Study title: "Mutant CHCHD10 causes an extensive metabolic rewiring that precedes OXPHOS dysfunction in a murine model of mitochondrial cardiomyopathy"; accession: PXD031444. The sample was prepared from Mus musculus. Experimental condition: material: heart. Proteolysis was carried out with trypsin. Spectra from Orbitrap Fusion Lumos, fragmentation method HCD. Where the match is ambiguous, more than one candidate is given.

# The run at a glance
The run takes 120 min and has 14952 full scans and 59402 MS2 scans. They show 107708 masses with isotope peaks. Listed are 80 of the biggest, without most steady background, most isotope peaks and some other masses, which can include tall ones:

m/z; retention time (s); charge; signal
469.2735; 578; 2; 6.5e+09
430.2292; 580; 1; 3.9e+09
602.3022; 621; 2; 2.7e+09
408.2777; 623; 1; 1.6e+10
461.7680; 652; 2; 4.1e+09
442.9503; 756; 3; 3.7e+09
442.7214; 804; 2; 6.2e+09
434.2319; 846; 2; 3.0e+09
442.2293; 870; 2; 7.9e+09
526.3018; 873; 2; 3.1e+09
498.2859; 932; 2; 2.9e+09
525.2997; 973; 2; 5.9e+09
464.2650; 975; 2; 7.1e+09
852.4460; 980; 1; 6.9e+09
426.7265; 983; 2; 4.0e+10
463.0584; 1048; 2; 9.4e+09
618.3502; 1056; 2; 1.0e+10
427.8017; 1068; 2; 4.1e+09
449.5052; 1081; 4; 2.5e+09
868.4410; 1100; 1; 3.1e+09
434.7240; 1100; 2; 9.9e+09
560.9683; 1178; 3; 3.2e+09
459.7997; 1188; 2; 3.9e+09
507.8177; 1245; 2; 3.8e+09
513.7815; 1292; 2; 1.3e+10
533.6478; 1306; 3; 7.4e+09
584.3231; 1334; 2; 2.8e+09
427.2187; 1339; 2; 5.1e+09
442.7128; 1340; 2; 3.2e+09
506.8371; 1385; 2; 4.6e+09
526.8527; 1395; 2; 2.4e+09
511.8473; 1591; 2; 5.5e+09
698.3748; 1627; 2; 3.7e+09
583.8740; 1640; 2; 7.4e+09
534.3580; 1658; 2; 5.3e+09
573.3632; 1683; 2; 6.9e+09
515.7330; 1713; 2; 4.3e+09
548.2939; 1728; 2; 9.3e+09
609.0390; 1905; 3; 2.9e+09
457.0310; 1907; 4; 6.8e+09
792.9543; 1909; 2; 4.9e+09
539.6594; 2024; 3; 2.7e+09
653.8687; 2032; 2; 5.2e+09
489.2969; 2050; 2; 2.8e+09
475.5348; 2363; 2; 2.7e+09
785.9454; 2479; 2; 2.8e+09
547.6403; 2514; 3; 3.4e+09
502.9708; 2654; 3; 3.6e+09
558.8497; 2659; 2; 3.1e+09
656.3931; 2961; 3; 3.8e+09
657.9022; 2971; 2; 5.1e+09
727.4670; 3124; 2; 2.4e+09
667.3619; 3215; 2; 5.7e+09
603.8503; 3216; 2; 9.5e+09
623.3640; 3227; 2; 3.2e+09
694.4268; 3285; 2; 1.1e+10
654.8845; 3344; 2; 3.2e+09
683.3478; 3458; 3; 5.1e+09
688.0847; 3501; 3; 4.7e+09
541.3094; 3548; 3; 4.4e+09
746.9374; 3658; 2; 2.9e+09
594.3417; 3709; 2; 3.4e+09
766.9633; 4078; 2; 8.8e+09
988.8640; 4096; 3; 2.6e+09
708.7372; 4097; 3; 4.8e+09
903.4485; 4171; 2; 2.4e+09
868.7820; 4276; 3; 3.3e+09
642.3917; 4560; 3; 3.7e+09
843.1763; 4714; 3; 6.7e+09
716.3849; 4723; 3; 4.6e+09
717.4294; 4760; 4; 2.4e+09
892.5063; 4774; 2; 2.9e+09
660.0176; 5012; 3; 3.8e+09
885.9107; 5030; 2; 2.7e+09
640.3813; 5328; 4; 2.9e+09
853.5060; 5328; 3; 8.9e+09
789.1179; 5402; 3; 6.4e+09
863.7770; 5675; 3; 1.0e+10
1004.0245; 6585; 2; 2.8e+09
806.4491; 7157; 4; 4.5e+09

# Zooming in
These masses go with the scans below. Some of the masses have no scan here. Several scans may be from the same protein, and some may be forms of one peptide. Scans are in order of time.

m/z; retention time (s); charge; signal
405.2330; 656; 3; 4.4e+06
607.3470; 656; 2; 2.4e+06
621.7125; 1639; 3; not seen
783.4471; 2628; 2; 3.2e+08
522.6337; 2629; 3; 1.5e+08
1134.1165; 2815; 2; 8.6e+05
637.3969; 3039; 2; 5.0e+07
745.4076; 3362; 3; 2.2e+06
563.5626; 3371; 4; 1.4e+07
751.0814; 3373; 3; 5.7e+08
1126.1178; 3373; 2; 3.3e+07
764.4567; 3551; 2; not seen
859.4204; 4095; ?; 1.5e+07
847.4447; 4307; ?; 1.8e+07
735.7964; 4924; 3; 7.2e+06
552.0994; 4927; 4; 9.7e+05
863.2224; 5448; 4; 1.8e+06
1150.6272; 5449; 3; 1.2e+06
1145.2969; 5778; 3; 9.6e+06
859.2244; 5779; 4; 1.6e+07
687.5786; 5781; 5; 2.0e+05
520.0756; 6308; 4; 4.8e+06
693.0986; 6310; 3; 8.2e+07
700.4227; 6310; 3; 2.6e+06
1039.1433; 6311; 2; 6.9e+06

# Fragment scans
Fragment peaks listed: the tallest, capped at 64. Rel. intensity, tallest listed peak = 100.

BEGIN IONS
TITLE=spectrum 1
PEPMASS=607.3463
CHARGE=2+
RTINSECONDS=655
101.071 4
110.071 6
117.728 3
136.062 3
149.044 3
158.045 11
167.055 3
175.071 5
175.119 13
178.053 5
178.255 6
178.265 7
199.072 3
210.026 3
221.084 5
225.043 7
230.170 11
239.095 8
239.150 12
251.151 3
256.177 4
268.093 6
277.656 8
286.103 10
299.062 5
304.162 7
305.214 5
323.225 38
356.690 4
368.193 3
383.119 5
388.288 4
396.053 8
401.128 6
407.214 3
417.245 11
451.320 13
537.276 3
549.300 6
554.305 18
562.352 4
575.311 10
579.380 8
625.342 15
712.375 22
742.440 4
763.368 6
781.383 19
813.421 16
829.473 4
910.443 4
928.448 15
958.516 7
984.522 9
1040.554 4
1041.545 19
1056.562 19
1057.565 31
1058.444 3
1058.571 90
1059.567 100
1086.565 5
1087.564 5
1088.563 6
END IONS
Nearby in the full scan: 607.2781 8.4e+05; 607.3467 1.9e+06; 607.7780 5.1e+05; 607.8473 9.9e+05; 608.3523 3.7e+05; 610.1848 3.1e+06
Peak assignments:
ion	m/z
y1	451.320
y2	579.380
y3	742.440
y4	829.473
y5	958.516
b2	256.177
b6	763.368
y2-NH3	562.352
y6-NH3^2	549.300
b2-NH3	239.150
b3-NH3	368.193
imm(Q)	101.071
intact tag	305.214
Call: VRESYQK(tmtpro) (85%)
From: NAD(P) transhydrogenase, mitochondrial (Nnt, Q61941)

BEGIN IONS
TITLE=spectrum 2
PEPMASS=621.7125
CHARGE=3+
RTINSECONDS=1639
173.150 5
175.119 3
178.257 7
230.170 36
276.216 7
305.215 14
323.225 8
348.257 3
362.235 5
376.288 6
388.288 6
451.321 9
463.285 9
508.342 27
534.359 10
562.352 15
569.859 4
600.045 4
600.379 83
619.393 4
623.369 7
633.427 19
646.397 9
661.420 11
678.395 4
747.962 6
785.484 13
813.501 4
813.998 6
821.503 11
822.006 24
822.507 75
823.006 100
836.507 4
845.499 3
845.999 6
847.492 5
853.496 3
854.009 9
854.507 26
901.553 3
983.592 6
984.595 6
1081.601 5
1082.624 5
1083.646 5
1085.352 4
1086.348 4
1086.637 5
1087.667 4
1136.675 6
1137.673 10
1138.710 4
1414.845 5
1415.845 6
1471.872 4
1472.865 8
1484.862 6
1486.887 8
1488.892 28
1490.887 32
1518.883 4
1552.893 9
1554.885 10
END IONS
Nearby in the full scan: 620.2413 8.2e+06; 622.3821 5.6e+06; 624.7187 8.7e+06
Peak assignments:
ion	m/z
y1	451.321
y2	508.342
y3	623.369
b1	362.235
b2	463.285
b3	562.352
b4	661.420
b7^2	678.395
y5-CH4SO	1138.710
y8-NH3	1484.862
a3	534.359
a4	633.427
p-CH4SO^3	600.379
intact tag	305.215
Call: (tmtpro)-GTVVM(ox)K(tmtpro)DGK(tmtpro) (90%)
From: NAD(P) transhydrogenase, mitochondrial (Nnt, Q61941)

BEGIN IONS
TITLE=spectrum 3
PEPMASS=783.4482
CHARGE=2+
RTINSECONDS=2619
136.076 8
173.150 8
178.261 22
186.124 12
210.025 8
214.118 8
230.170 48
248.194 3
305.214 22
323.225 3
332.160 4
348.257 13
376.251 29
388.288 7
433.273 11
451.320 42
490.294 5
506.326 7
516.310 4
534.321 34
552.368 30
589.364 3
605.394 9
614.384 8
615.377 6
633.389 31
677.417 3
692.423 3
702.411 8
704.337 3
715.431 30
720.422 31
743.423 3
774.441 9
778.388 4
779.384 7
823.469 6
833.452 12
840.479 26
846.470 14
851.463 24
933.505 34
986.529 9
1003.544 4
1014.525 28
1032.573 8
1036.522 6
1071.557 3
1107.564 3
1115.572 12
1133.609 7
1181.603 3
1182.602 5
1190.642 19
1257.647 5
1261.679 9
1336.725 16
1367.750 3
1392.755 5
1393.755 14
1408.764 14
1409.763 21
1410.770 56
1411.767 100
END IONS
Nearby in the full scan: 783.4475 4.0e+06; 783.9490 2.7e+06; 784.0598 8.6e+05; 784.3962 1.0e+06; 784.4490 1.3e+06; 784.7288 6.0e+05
Peak assignments:
ion	m/z
y1	451.320
y2	552.368
y3	715.431
y4	846.470
y5	933.505
y6	1032.573
y8	1190.642
b1	376.251
b2	433.273
b3	534.321
b4	633.389
b5	720.422
b6	851.463
b7	1014.525
b8	1115.572
b3-H2O	516.310
b4-H2O	615.377
b5-H2O	702.411
b6-H2O	833.452
a1	348.257
a3	506.326
a4	605.394
a5	692.423
a6	823.469
a7	986.529
p-H2O^2	774.441
imm(Y)	136.076
intact tag	305.214
Call: (tmtpro)-AGTVSMYTK(tmtpro) (99%)
From: NAD(P) transhydrogenase, mitochondrial (Nnt, Q61941)

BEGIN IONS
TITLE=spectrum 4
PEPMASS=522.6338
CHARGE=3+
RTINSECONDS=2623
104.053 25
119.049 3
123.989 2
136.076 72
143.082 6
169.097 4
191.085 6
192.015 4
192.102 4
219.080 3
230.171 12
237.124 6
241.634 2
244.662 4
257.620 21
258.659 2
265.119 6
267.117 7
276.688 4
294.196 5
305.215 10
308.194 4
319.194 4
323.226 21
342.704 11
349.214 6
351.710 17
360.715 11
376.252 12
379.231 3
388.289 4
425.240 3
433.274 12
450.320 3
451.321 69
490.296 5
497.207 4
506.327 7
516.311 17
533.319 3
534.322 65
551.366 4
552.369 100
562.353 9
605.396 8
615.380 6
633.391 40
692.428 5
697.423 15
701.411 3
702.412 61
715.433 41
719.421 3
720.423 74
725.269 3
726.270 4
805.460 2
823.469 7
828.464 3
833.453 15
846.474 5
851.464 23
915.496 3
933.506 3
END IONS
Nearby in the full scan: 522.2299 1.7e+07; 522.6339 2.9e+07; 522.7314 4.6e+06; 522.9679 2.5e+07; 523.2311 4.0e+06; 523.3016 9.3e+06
Same neutral mass as scan 3, in a different charge state and at about the same time. Shared peaks include scan 3's b4, b5, b6, y1, y2, y3, y4 and y5.
Peak assignments:
ion	m/z
y1	451.321
y2	552.369
y2^2	276.688
y3	715.433
y4	846.474
y5	933.506
b1	376.252
b2	433.274
b3	534.322
b4	633.391
b5	720.423
b6	851.464
y3-H2O	697.423
y3-H2O^2	349.214
y4-H2O	828.464
y5-H2O	915.496
b3-H2O	516.311
b4-H2O	615.380
b5-H2O	702.412
b6-H2O	833.453
a3	506.327
a4	605.396
a5	692.428
a6	823.469
internal-SM-CO	191.085
internal-SM	219.080
internal-YT-CO	237.124
internal-YT	265.119
imm(M)	104.053
imm(Y)	136.076
intact tag	305.215
Call: (tmtpro)-AGTVSMYTK(tmtpro) (99%)
From: NAD(P) transhydrogenase, mitochondrial (Nnt, Q61941)

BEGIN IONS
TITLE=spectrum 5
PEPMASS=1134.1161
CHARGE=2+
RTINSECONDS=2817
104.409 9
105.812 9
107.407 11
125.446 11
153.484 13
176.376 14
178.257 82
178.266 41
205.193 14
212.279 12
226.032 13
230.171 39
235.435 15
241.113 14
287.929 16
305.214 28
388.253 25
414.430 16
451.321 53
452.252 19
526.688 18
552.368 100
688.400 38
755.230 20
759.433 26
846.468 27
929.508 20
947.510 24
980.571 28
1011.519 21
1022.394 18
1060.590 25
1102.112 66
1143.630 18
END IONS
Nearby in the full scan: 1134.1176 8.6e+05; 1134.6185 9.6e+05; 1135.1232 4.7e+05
Peak assignments:
ion	m/z
y1	451.321
y2	552.368
y6	980.571
y7	1143.630
b1	452.252
b7	1011.519
b4-CH4SO	688.400
b5-CH4SO	759.433
b6-CH4SO	846.468
b7-CH4SO	947.510
p-CH4SO^2	1102.112
intact tag	305.214
Call: (tmtpro)-M(ox)ATQASTLYSNNITK(tmtpro) (90%)
From: NAD(P) transhydrogenase, mitochondrial (Nnt, Q61941)

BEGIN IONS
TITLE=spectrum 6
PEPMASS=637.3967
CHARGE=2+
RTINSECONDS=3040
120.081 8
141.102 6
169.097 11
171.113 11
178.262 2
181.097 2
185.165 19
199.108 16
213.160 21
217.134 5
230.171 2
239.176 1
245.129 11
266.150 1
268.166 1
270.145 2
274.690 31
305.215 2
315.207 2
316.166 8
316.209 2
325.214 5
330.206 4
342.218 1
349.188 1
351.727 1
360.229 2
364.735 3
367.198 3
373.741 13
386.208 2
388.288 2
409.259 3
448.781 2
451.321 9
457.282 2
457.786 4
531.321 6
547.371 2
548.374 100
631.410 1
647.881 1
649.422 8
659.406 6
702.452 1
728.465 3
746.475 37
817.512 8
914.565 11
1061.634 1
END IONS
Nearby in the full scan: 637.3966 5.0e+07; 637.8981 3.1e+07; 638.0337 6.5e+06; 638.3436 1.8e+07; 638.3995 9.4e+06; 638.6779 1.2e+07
Peak assignments:
ion	m/z
y1	451.321
y2	548.374
y3	649.422
y4	746.475
y4^2	373.741
y5	817.512
y5^2	409.259
y6	914.565
y6^2	457.786
y7	1061.634
y7^2	531.321
b2	213.160
b3	360.229
b4	457.282
y3-H2O	631.410
y4-H2O	728.465
y4-H2O^2	364.735
y6-H2O^2	448.781
b3-H2O	342.218
a2	185.165
internal-PA-CO	141.102
internal-PA	169.097
internal-PT-CO	171.113
internal-PT-H2O	181.097
internal-PT	199.108
internal-FP-CO	217.134
internal-FP	245.129
internal-PAP	266.150
internal-APT	270.145
internal-FPA	316.166
internal-PAPT	367.198
imm(F)	120.081
intact tag	305.215
Call: VIFPAPTPK(tmtpro) (99%)
From: NAD(P) transhydrogenase, mitochondrial (Nnt, Q61941)

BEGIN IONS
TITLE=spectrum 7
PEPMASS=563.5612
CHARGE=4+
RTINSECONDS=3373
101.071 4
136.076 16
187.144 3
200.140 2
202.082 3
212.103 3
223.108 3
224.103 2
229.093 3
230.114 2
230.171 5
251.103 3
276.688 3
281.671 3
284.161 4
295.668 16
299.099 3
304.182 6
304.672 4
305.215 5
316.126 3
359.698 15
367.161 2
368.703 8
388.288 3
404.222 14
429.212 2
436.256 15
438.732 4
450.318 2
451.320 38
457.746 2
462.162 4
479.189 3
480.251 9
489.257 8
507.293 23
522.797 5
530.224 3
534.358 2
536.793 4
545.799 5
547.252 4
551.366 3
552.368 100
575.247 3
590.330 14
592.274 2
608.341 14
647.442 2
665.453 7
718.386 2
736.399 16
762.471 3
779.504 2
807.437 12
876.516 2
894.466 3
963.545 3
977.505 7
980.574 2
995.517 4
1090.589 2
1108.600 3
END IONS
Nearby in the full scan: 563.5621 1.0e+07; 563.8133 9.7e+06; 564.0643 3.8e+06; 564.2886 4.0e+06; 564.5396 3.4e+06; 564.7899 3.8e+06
Compared with scan 5, the neutral mass is about 16.00 Da lighter. The peaks in common include that scan's y1, y2 and y6. Moved by the same mass: scan 5's b1 to 436.256, b7 to 995.517.
Peak assignments:
ion	m/z
y1	451.320
y2	552.368
y2^2	276.688
y3	665.453
y6	980.574
b1	436.256
b2	507.293
b3	608.341
b4	736.399
b5	807.437
b6	894.466
b7	995.517
b8	1108.600
y2-H2O	534.358
y3-H2O	647.442
y4-NH3	762.471
y5-NH3	876.516
y6-NH3	963.545
b3-H2O	590.330
b4-H2O	718.386
b7-H2O	977.505
b8-H2O	1090.589
internal-SN	202.082
internal-TQ-H2O	212.103
internal-YS-CO	223.108
internal-NN	229.093
internal-TQ	230.114
internal-YS	251.103
internal-SNN	316.126
internal-SNNI	429.212
internal-YSNN	479.189
imm(Q)	101.071
imm(Y)	136.076
intact tag	305.215
Call: (tmtpro)-MATQASTLYSNNITK(tmtpro) (99%)
From: NAD(P) transhydrogenase, mitochondrial (Nnt, Q61941)

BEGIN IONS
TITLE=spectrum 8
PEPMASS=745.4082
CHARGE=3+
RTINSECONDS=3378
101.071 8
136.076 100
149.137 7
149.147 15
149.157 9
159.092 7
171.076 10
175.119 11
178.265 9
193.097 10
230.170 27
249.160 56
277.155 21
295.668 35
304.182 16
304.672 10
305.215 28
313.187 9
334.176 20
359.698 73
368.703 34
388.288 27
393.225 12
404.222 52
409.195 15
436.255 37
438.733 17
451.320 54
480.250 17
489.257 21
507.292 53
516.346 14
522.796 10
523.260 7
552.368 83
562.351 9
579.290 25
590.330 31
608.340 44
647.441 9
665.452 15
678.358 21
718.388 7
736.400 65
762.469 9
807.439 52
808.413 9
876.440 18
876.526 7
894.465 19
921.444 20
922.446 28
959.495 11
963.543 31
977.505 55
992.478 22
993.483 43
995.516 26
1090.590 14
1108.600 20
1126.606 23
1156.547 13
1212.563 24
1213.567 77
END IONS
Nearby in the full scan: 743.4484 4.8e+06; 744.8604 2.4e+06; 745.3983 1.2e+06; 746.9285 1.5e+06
Peak assignments:
ion	m/z
y1	451.320
y2	552.368
y3	665.452
y4	762.469
y6	963.543
y7	1126.606
b1	436.255
b2	507.292
b3	608.340
b4	736.400
b5	807.439
b6	894.465
b7	995.516
b8	1108.600
y3-H2O	647.441
b3-H2O	590.330
b4-H2O	718.388
b7-H2O	977.505
b8-H2O	1090.590
internal-LY-CO	249.160
internal-LY	277.155
imm(Q)	101.071
imm(Y)	136.076
intact tag	305.215
Call: (tmtpro)-MATQASTLYSNN(-nh3)ITK(tmtpro) (45%); alternatively (tmtpro)-MATQASTLYSN(-nh3)NITK(tmtpro) (30%)
These differ only in where the modification sits.
From: NAD(P) transhydrogenase, mitochondrial (Nnt, Q61941), if the peptide is right

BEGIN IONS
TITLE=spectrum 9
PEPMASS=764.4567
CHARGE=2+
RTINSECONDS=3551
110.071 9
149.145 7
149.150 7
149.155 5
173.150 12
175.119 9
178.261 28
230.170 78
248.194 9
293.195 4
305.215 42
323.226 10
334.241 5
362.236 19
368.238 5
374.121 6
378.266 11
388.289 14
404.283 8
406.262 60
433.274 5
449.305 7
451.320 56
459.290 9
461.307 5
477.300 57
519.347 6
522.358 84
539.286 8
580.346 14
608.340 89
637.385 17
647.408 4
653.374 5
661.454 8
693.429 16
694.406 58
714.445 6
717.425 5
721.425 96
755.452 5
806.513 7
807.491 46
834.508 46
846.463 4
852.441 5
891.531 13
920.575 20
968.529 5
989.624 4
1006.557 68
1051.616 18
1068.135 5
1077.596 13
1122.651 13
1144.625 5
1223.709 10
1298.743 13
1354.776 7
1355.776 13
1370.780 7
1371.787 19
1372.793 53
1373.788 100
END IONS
Peak assignments:
ion	m/z
y1	451.320
y2	522.358
y3	637.385
y4	694.406
y5	807.491
y6	920.575
y7	1051.616
y8	1122.651
b1	406.262
b2	477.300
b3	608.340
b4	721.425
b5	834.508
b6	891.531
b7	1006.557
b8	1077.596
b2-H2O	459.290
a1	378.266
a2	449.305
a3	580.346
a4	693.429
a5	806.513
p-H2O^2	755.452
intact tag	305.215
Call: (tmtpro)-TAMLLGDAK(tmtpro) (99%)
From: NAD(P) transhydrogenase, mitochondrial (Nnt, Q61941)

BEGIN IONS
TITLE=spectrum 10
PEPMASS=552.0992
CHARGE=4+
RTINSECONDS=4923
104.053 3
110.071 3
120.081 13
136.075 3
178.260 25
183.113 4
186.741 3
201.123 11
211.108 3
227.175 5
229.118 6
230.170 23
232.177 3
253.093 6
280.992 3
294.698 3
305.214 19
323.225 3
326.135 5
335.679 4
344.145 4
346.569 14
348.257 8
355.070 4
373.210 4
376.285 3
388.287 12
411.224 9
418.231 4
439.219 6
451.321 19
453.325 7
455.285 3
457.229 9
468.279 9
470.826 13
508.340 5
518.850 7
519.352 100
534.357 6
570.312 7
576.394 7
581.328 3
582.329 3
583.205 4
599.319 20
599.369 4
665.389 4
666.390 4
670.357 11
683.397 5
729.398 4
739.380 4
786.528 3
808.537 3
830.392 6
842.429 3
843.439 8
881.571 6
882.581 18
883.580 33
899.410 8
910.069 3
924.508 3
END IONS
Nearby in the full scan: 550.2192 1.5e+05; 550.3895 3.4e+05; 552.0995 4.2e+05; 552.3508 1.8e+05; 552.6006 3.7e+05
Peak assignments:
ion	m/z
y1	451.321
y3^2	470.826
y4^2	519.352
y4^3	346.569
b2	229.118
b3	344.145
b4	457.229
b5	570.312
b6	683.397
b2-H2O	211.108
b3-H2O	326.135
b4-H2O	439.219
b6-H2O	665.389
b9-H2O	924.508
a2	201.123
internal-ISTA	373.210
internal-DILI	455.285
intact tag	305.214
Call: EVDILISTALIPGK(tmtpro)K(tmtpro) (99%)
From: NAD(P) transhydrogenase, mitochondrial (Nnt, Q61941)

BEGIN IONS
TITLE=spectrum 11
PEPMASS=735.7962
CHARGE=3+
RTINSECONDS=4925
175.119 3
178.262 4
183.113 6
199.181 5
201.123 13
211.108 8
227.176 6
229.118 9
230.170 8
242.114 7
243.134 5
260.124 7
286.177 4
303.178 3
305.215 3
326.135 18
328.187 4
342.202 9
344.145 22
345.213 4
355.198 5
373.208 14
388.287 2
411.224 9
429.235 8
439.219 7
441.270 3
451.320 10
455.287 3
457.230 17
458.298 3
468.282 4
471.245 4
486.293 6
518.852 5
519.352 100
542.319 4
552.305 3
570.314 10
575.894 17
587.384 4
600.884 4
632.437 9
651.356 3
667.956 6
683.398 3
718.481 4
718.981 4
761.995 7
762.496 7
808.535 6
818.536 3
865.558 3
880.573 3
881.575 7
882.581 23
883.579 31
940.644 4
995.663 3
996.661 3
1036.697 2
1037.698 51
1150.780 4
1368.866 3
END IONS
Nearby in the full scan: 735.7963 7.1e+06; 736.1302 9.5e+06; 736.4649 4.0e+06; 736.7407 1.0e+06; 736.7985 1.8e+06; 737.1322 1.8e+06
Same neutral mass as scan 10, at another charge and at about the same time. Recurring here: that scan's b2, b3, b4, b5, b6, y1 and y4^2.
Peak assignments:
ion	m/z
y1	451.320
y3	940.644
y4	1037.698
y4^2	519.352
y5	1150.780
y5^2	575.894
y6^2	632.437
y7^2	667.956
y8^2	718.481
y9^2	761.995
y10^2	818.536
b2	229.118
b3	344.145
b4	457.230
b5	570.314
b6	683.398
b2-H2O	211.108
b3-H2O	326.135
b4-H2O	439.219
b5-H2O	552.305
a2	201.123
a4	429.235
a5	542.319
internal-IL-CO	199.181
internal-IL	227.176
internal-STA-H2O	242.114
internal-STA	260.124
internal-TAL	286.177
internal-VDI	328.187
internal-DIL	342.202
internal-ISTA	373.208
internal-VDIL	441.270
internal-DILI	455.287
internal-PGK(tmtpro)	587.384
intact tag	305.215
y8^2 iso1	718.981
y9^2 iso1	762.496
Call: EVDILISTALIPGK(tmtpro)K(tmtpro) (99%)
From: NAD(P) transhydrogenase, mitochondrial (Nnt, Q61941)

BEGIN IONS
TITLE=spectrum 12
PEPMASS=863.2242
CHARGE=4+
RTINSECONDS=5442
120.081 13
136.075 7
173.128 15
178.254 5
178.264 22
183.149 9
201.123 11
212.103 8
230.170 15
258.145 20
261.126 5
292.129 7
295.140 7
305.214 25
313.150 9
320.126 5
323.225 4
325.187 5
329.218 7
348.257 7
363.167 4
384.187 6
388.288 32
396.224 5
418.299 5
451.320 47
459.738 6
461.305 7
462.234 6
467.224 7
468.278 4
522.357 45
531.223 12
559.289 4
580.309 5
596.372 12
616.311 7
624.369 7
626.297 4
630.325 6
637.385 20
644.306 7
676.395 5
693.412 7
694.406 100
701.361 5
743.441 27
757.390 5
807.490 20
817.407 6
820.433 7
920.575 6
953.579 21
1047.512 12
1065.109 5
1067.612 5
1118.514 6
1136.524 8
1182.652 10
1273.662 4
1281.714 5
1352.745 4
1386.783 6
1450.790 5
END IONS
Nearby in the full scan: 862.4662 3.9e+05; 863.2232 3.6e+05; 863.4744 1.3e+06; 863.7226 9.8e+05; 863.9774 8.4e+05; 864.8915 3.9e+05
Compared with scan 9, the neutral mass is about 1921.97 Da heavier. Recurring here: that scan's y1, y2, y3, y4, y5 and y6.
Peak assignments:
ion	m/z
y1	451.320
y2	522.357
y3	637.385
y4	694.406
y5	807.490
y6	920.575
y7	1067.612
y11	1450.790
b2	201.123
b3	258.145
b11	1047.512
y4-H2O	676.395
y11-CH4SO	1386.783
b5-H2O	396.224
b6-H2O	559.289
b7-H2O	630.325
b8-H2O	701.361
a2	173.128
internal-NP	212.103
internal-M(ox)L	261.126
internal-GYA	292.129
internal-PNT-H2O	295.140
internal-PNT	313.150
internal-TAM(ox)	320.126
internal-NPI	325.187
internal-GYAA	363.167
internal-PNTA	384.187
internal-PNTAM(ox)	531.223
internal-YK(tmtpro)	596.372
internal-PNTAM(ox)L	644.306
internal-FYK(tmtpro)	743.441
internal-PIFYK(tmtpro)	953.579
imm(F)	120.081
imm(Y)	136.075
intact tag	305.214
Call: SLGVGYAAVDNPIFYK(tmtpro)PNTAM(ox)LLGDAK(tmtpro) (85%)
From: NAD(P) transhydrogenase, mitochondrial (Nnt, Q61941)

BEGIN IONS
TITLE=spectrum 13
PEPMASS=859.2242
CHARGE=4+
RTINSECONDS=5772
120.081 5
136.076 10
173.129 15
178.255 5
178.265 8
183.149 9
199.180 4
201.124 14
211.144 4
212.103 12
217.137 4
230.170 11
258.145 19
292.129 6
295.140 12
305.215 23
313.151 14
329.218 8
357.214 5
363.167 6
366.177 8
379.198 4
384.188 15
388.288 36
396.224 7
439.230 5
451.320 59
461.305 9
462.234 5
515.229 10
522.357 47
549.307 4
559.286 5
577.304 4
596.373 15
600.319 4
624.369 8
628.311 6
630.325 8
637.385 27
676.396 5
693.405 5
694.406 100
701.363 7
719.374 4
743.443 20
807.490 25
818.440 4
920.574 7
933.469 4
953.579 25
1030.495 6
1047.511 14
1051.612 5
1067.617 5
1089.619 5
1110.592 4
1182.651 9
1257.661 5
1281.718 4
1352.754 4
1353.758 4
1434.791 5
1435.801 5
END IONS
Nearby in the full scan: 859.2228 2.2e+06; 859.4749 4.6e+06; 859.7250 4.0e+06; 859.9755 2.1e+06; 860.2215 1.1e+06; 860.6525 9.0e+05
Compared with scan 12, this peptide measures about 16.00 Da lighter. Recurring here: that scan's b3, b11, y1, y2, y3, y4, y5 and y6. Moved by the same mass: scan 12's y7 to 1051.612, y11 to 1434.791.
Peak assignments:
ion	m/z
y1	451.320
y2	522.357
y3	637.385
y4	694.406
y5	807.490
y6	920.574
y7	1051.612
y11	1434.791
b2	201.124
b3	258.145
b4	357.214
b6	577.304
b8	719.374
b9	818.440
b10	933.469
b11	1047.511
y4-H2O	676.396
b5-H2O	396.224
b6-H2O	559.286
b7-H2O	630.325
b8-H2O	701.363
a2	173.129
a4	329.218
a6	549.307
internal-PI-CO	183.149
internal-PI	211.144
internal-NP	212.103
internal-GYA	292.129
internal-PNT-H2O	295.140
internal-PNT	313.151
internal-GYAA	363.167
internal-PNTA	384.188
internal-PNTAM	515.229
internal-YK(tmtpro)	596.373
internal-PNTAML	628.311
internal-FYK(tmtpro)	743.443
internal-PIFYK(tmtpro)	953.579
imm(F)	120.081
imm(Y)	136.076
intact tag	305.215
y11 iso1	1435.801
Call: SLGVGYAAVDNPIFYK(tmtpro)PNTAMLLGDAK(tmtpro) (99%)
From: NAD(P) transhydrogenase, mitochondrial (Nnt, Q61941)

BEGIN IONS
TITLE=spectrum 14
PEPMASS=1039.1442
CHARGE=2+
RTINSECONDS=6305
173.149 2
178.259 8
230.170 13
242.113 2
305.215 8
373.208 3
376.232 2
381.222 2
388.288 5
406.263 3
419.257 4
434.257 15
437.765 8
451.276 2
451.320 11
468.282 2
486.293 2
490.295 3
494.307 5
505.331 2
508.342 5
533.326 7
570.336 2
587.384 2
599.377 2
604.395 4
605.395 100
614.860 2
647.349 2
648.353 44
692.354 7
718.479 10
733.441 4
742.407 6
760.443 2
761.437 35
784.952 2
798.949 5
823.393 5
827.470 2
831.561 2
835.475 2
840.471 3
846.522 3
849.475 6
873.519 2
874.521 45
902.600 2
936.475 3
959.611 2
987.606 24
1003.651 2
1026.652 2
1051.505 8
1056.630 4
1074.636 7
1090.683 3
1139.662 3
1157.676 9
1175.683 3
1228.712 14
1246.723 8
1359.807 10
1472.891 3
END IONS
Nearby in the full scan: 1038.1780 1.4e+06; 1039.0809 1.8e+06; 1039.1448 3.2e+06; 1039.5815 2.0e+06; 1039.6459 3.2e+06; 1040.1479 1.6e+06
Peak assignments:
ion	m/z
y1	451.320
y2	508.342
y3	605.395
y4	718.479
y5	831.561
y6	902.600
y7	1003.651
y8	1090.683
b1	434.257
b2	533.326
b3	648.353
b4	761.437
b5	874.521
b6	987.606
b7	1074.636
b8	1175.683
b9	1246.723
b10	1359.807
b11	1472.891
y3-H2O	587.384
b7-H2O	1056.630
b8-H2O	1157.676
b9-H2O	1228.712
a1	406.263
a2	505.331
a4	733.441
a5	846.522
a6	959.611
internal-ISTA	373.208
intact tag	305.215
Call: (tmtpro)-EVDILISTALIPGK(tmtpro) (99%)
From: NAD(P) transhydrogenase, mitochondrial (Nnt, Q61941)

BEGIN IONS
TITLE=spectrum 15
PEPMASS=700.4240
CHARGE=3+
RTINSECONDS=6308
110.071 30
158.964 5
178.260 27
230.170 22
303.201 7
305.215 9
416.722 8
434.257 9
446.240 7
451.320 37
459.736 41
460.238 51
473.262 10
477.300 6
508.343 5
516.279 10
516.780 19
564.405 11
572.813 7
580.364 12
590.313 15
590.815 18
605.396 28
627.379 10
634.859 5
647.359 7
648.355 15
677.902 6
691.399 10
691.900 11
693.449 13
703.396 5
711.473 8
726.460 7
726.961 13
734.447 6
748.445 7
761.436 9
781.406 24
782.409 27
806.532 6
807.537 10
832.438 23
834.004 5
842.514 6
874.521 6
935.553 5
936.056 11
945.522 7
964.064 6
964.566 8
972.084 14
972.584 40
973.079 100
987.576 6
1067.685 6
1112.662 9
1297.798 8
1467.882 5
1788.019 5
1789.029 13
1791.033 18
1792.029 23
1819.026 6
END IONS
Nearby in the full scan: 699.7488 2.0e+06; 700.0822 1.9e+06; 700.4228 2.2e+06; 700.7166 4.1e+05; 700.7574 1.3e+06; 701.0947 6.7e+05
Peak assignments: -
Call: no reliable match

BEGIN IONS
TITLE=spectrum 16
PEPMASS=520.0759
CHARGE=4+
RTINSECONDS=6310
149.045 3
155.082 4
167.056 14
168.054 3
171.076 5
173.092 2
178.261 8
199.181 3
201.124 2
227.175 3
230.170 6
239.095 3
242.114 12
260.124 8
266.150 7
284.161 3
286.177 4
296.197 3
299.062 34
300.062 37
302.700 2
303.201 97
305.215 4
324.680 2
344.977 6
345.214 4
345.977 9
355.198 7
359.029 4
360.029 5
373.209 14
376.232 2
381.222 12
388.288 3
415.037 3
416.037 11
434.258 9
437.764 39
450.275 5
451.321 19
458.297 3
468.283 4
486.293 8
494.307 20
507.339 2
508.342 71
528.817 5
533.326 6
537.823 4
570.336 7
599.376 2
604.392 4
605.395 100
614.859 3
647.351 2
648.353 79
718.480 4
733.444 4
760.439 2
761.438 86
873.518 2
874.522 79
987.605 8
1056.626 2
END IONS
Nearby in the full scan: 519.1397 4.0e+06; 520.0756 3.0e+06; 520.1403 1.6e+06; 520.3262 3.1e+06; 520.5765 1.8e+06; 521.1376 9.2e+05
Same neutral mass as scan 14, in a different charge state and at about the same time. Recurring here: scan 14's b3, b4, b5, b6, y1, y2, y3 and y4.
Peak assignments:
ion	m/z
y1	451.321
y2	508.342
y3	605.395
y3^2	303.201
y4	718.480
b1	434.258
b2	533.326
b3	648.353
b4	761.438
b5	874.522
b6	987.605
b7-H2O	1056.626
a4	733.444
internal-PG	155.082
internal-TA	173.092
internal-IL-CO	199.181
internal-IS	201.124
internal-IL	227.175
internal-STA-H2O	242.114
internal-STA	260.124
internal-TAL	286.177
internal-ISTA	373.209
intact tag	305.215
Call: (tmtpro)-EVDILISTALIPGK(tmtpro) (99%)
From: NAD(P) transhydrogenase, mitochondrial (Nnt, Q61941)

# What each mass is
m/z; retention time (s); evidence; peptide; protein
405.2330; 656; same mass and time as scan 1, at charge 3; VRESYQK(tmtpro); Nnt
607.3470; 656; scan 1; VRESYQK(tmtpro); Nnt
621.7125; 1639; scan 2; (tmtpro)-GTVVM(ox)K(tmtpro)DGK(tmtpro); Nnt
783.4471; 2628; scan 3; (tmtpro)-AGTVSMYTK(tmtpro); Nnt
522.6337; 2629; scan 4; (tmtpro)-AGTVSMYTK(tmtpro); Nnt
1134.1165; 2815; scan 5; (tmtpro)-M(ox)ATQASTLYSNNITK(tmtpro); Nnt
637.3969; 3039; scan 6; VIFPAPTPK(tmtpro); Nnt
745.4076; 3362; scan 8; (tmtpro)-MATQASTLYSNN(-nh3)ITK(tmtpro) (only a guess); Nnt, if the peptide is right
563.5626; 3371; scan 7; (tmtpro)-MATQASTLYSNNITK(tmtpro); Nnt
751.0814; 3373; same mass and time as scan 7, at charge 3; (tmtpro)-MATQASTLYSNNITK(tmtpro); Nnt
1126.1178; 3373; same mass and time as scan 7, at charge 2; (tmtpro)-MATQASTLYSNNITK(tmtpro); Nnt
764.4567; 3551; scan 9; (tmtpro)-TAMLLGDAK(tmtpro); Nnt
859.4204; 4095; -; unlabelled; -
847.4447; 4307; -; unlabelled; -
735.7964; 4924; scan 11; EVDILISTALIPGK(tmtpro)K(tmtpro); Nnt
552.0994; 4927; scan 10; EVDILISTALIPGK(tmtpro)K(tmtpro); Nnt
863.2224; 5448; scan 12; SLGVGYAAVDNPIFYK(tmtpro)PNTAM(ox)LLGDAK(tmtpro); Nnt
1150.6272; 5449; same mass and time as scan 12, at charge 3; SLGVGYAAVDNPIFYK(tmtpro)PNTAM(ox)LLGDAK(tmtpro); Nnt
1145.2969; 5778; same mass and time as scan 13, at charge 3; SLGVGYAAVDNPIFYK(tmtpro)PNTAMLLGDAK(tmtpro); Nnt
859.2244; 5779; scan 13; SLGVGYAAVDNPIFYK(tmtpro)PNTAMLLGDAK(tmtpro); Nnt
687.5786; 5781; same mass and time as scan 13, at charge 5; SLGVGYAAVDNPIFYK(tmtpro)PNTAMLLGDAK(tmtpro); Nnt
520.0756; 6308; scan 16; (tmtpro)-EVDILISTALIPGK(tmtpro); Nnt
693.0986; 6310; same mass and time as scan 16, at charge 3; (tmtpro)-EVDILISTALIPGK(tmtpro); Nnt
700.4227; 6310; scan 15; unlabelled; -
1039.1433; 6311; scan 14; (tmtpro)-EVDILISTALIPGK(tmtpro); Nnt

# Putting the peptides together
- Scans 1, 2, 3, 4, 5, 6, 7, 9, 10, 11, 12, 13, 14 and 16: 9 peptides of NAD(P) transhydrogenase, mitochondrial (Nnt, Q61941). These scans cover residues 310-324, 380-394, 425-442, 463-471, 1044-1070 and 1080-1086 of its 1086 residues. Scan 8 may belong here too.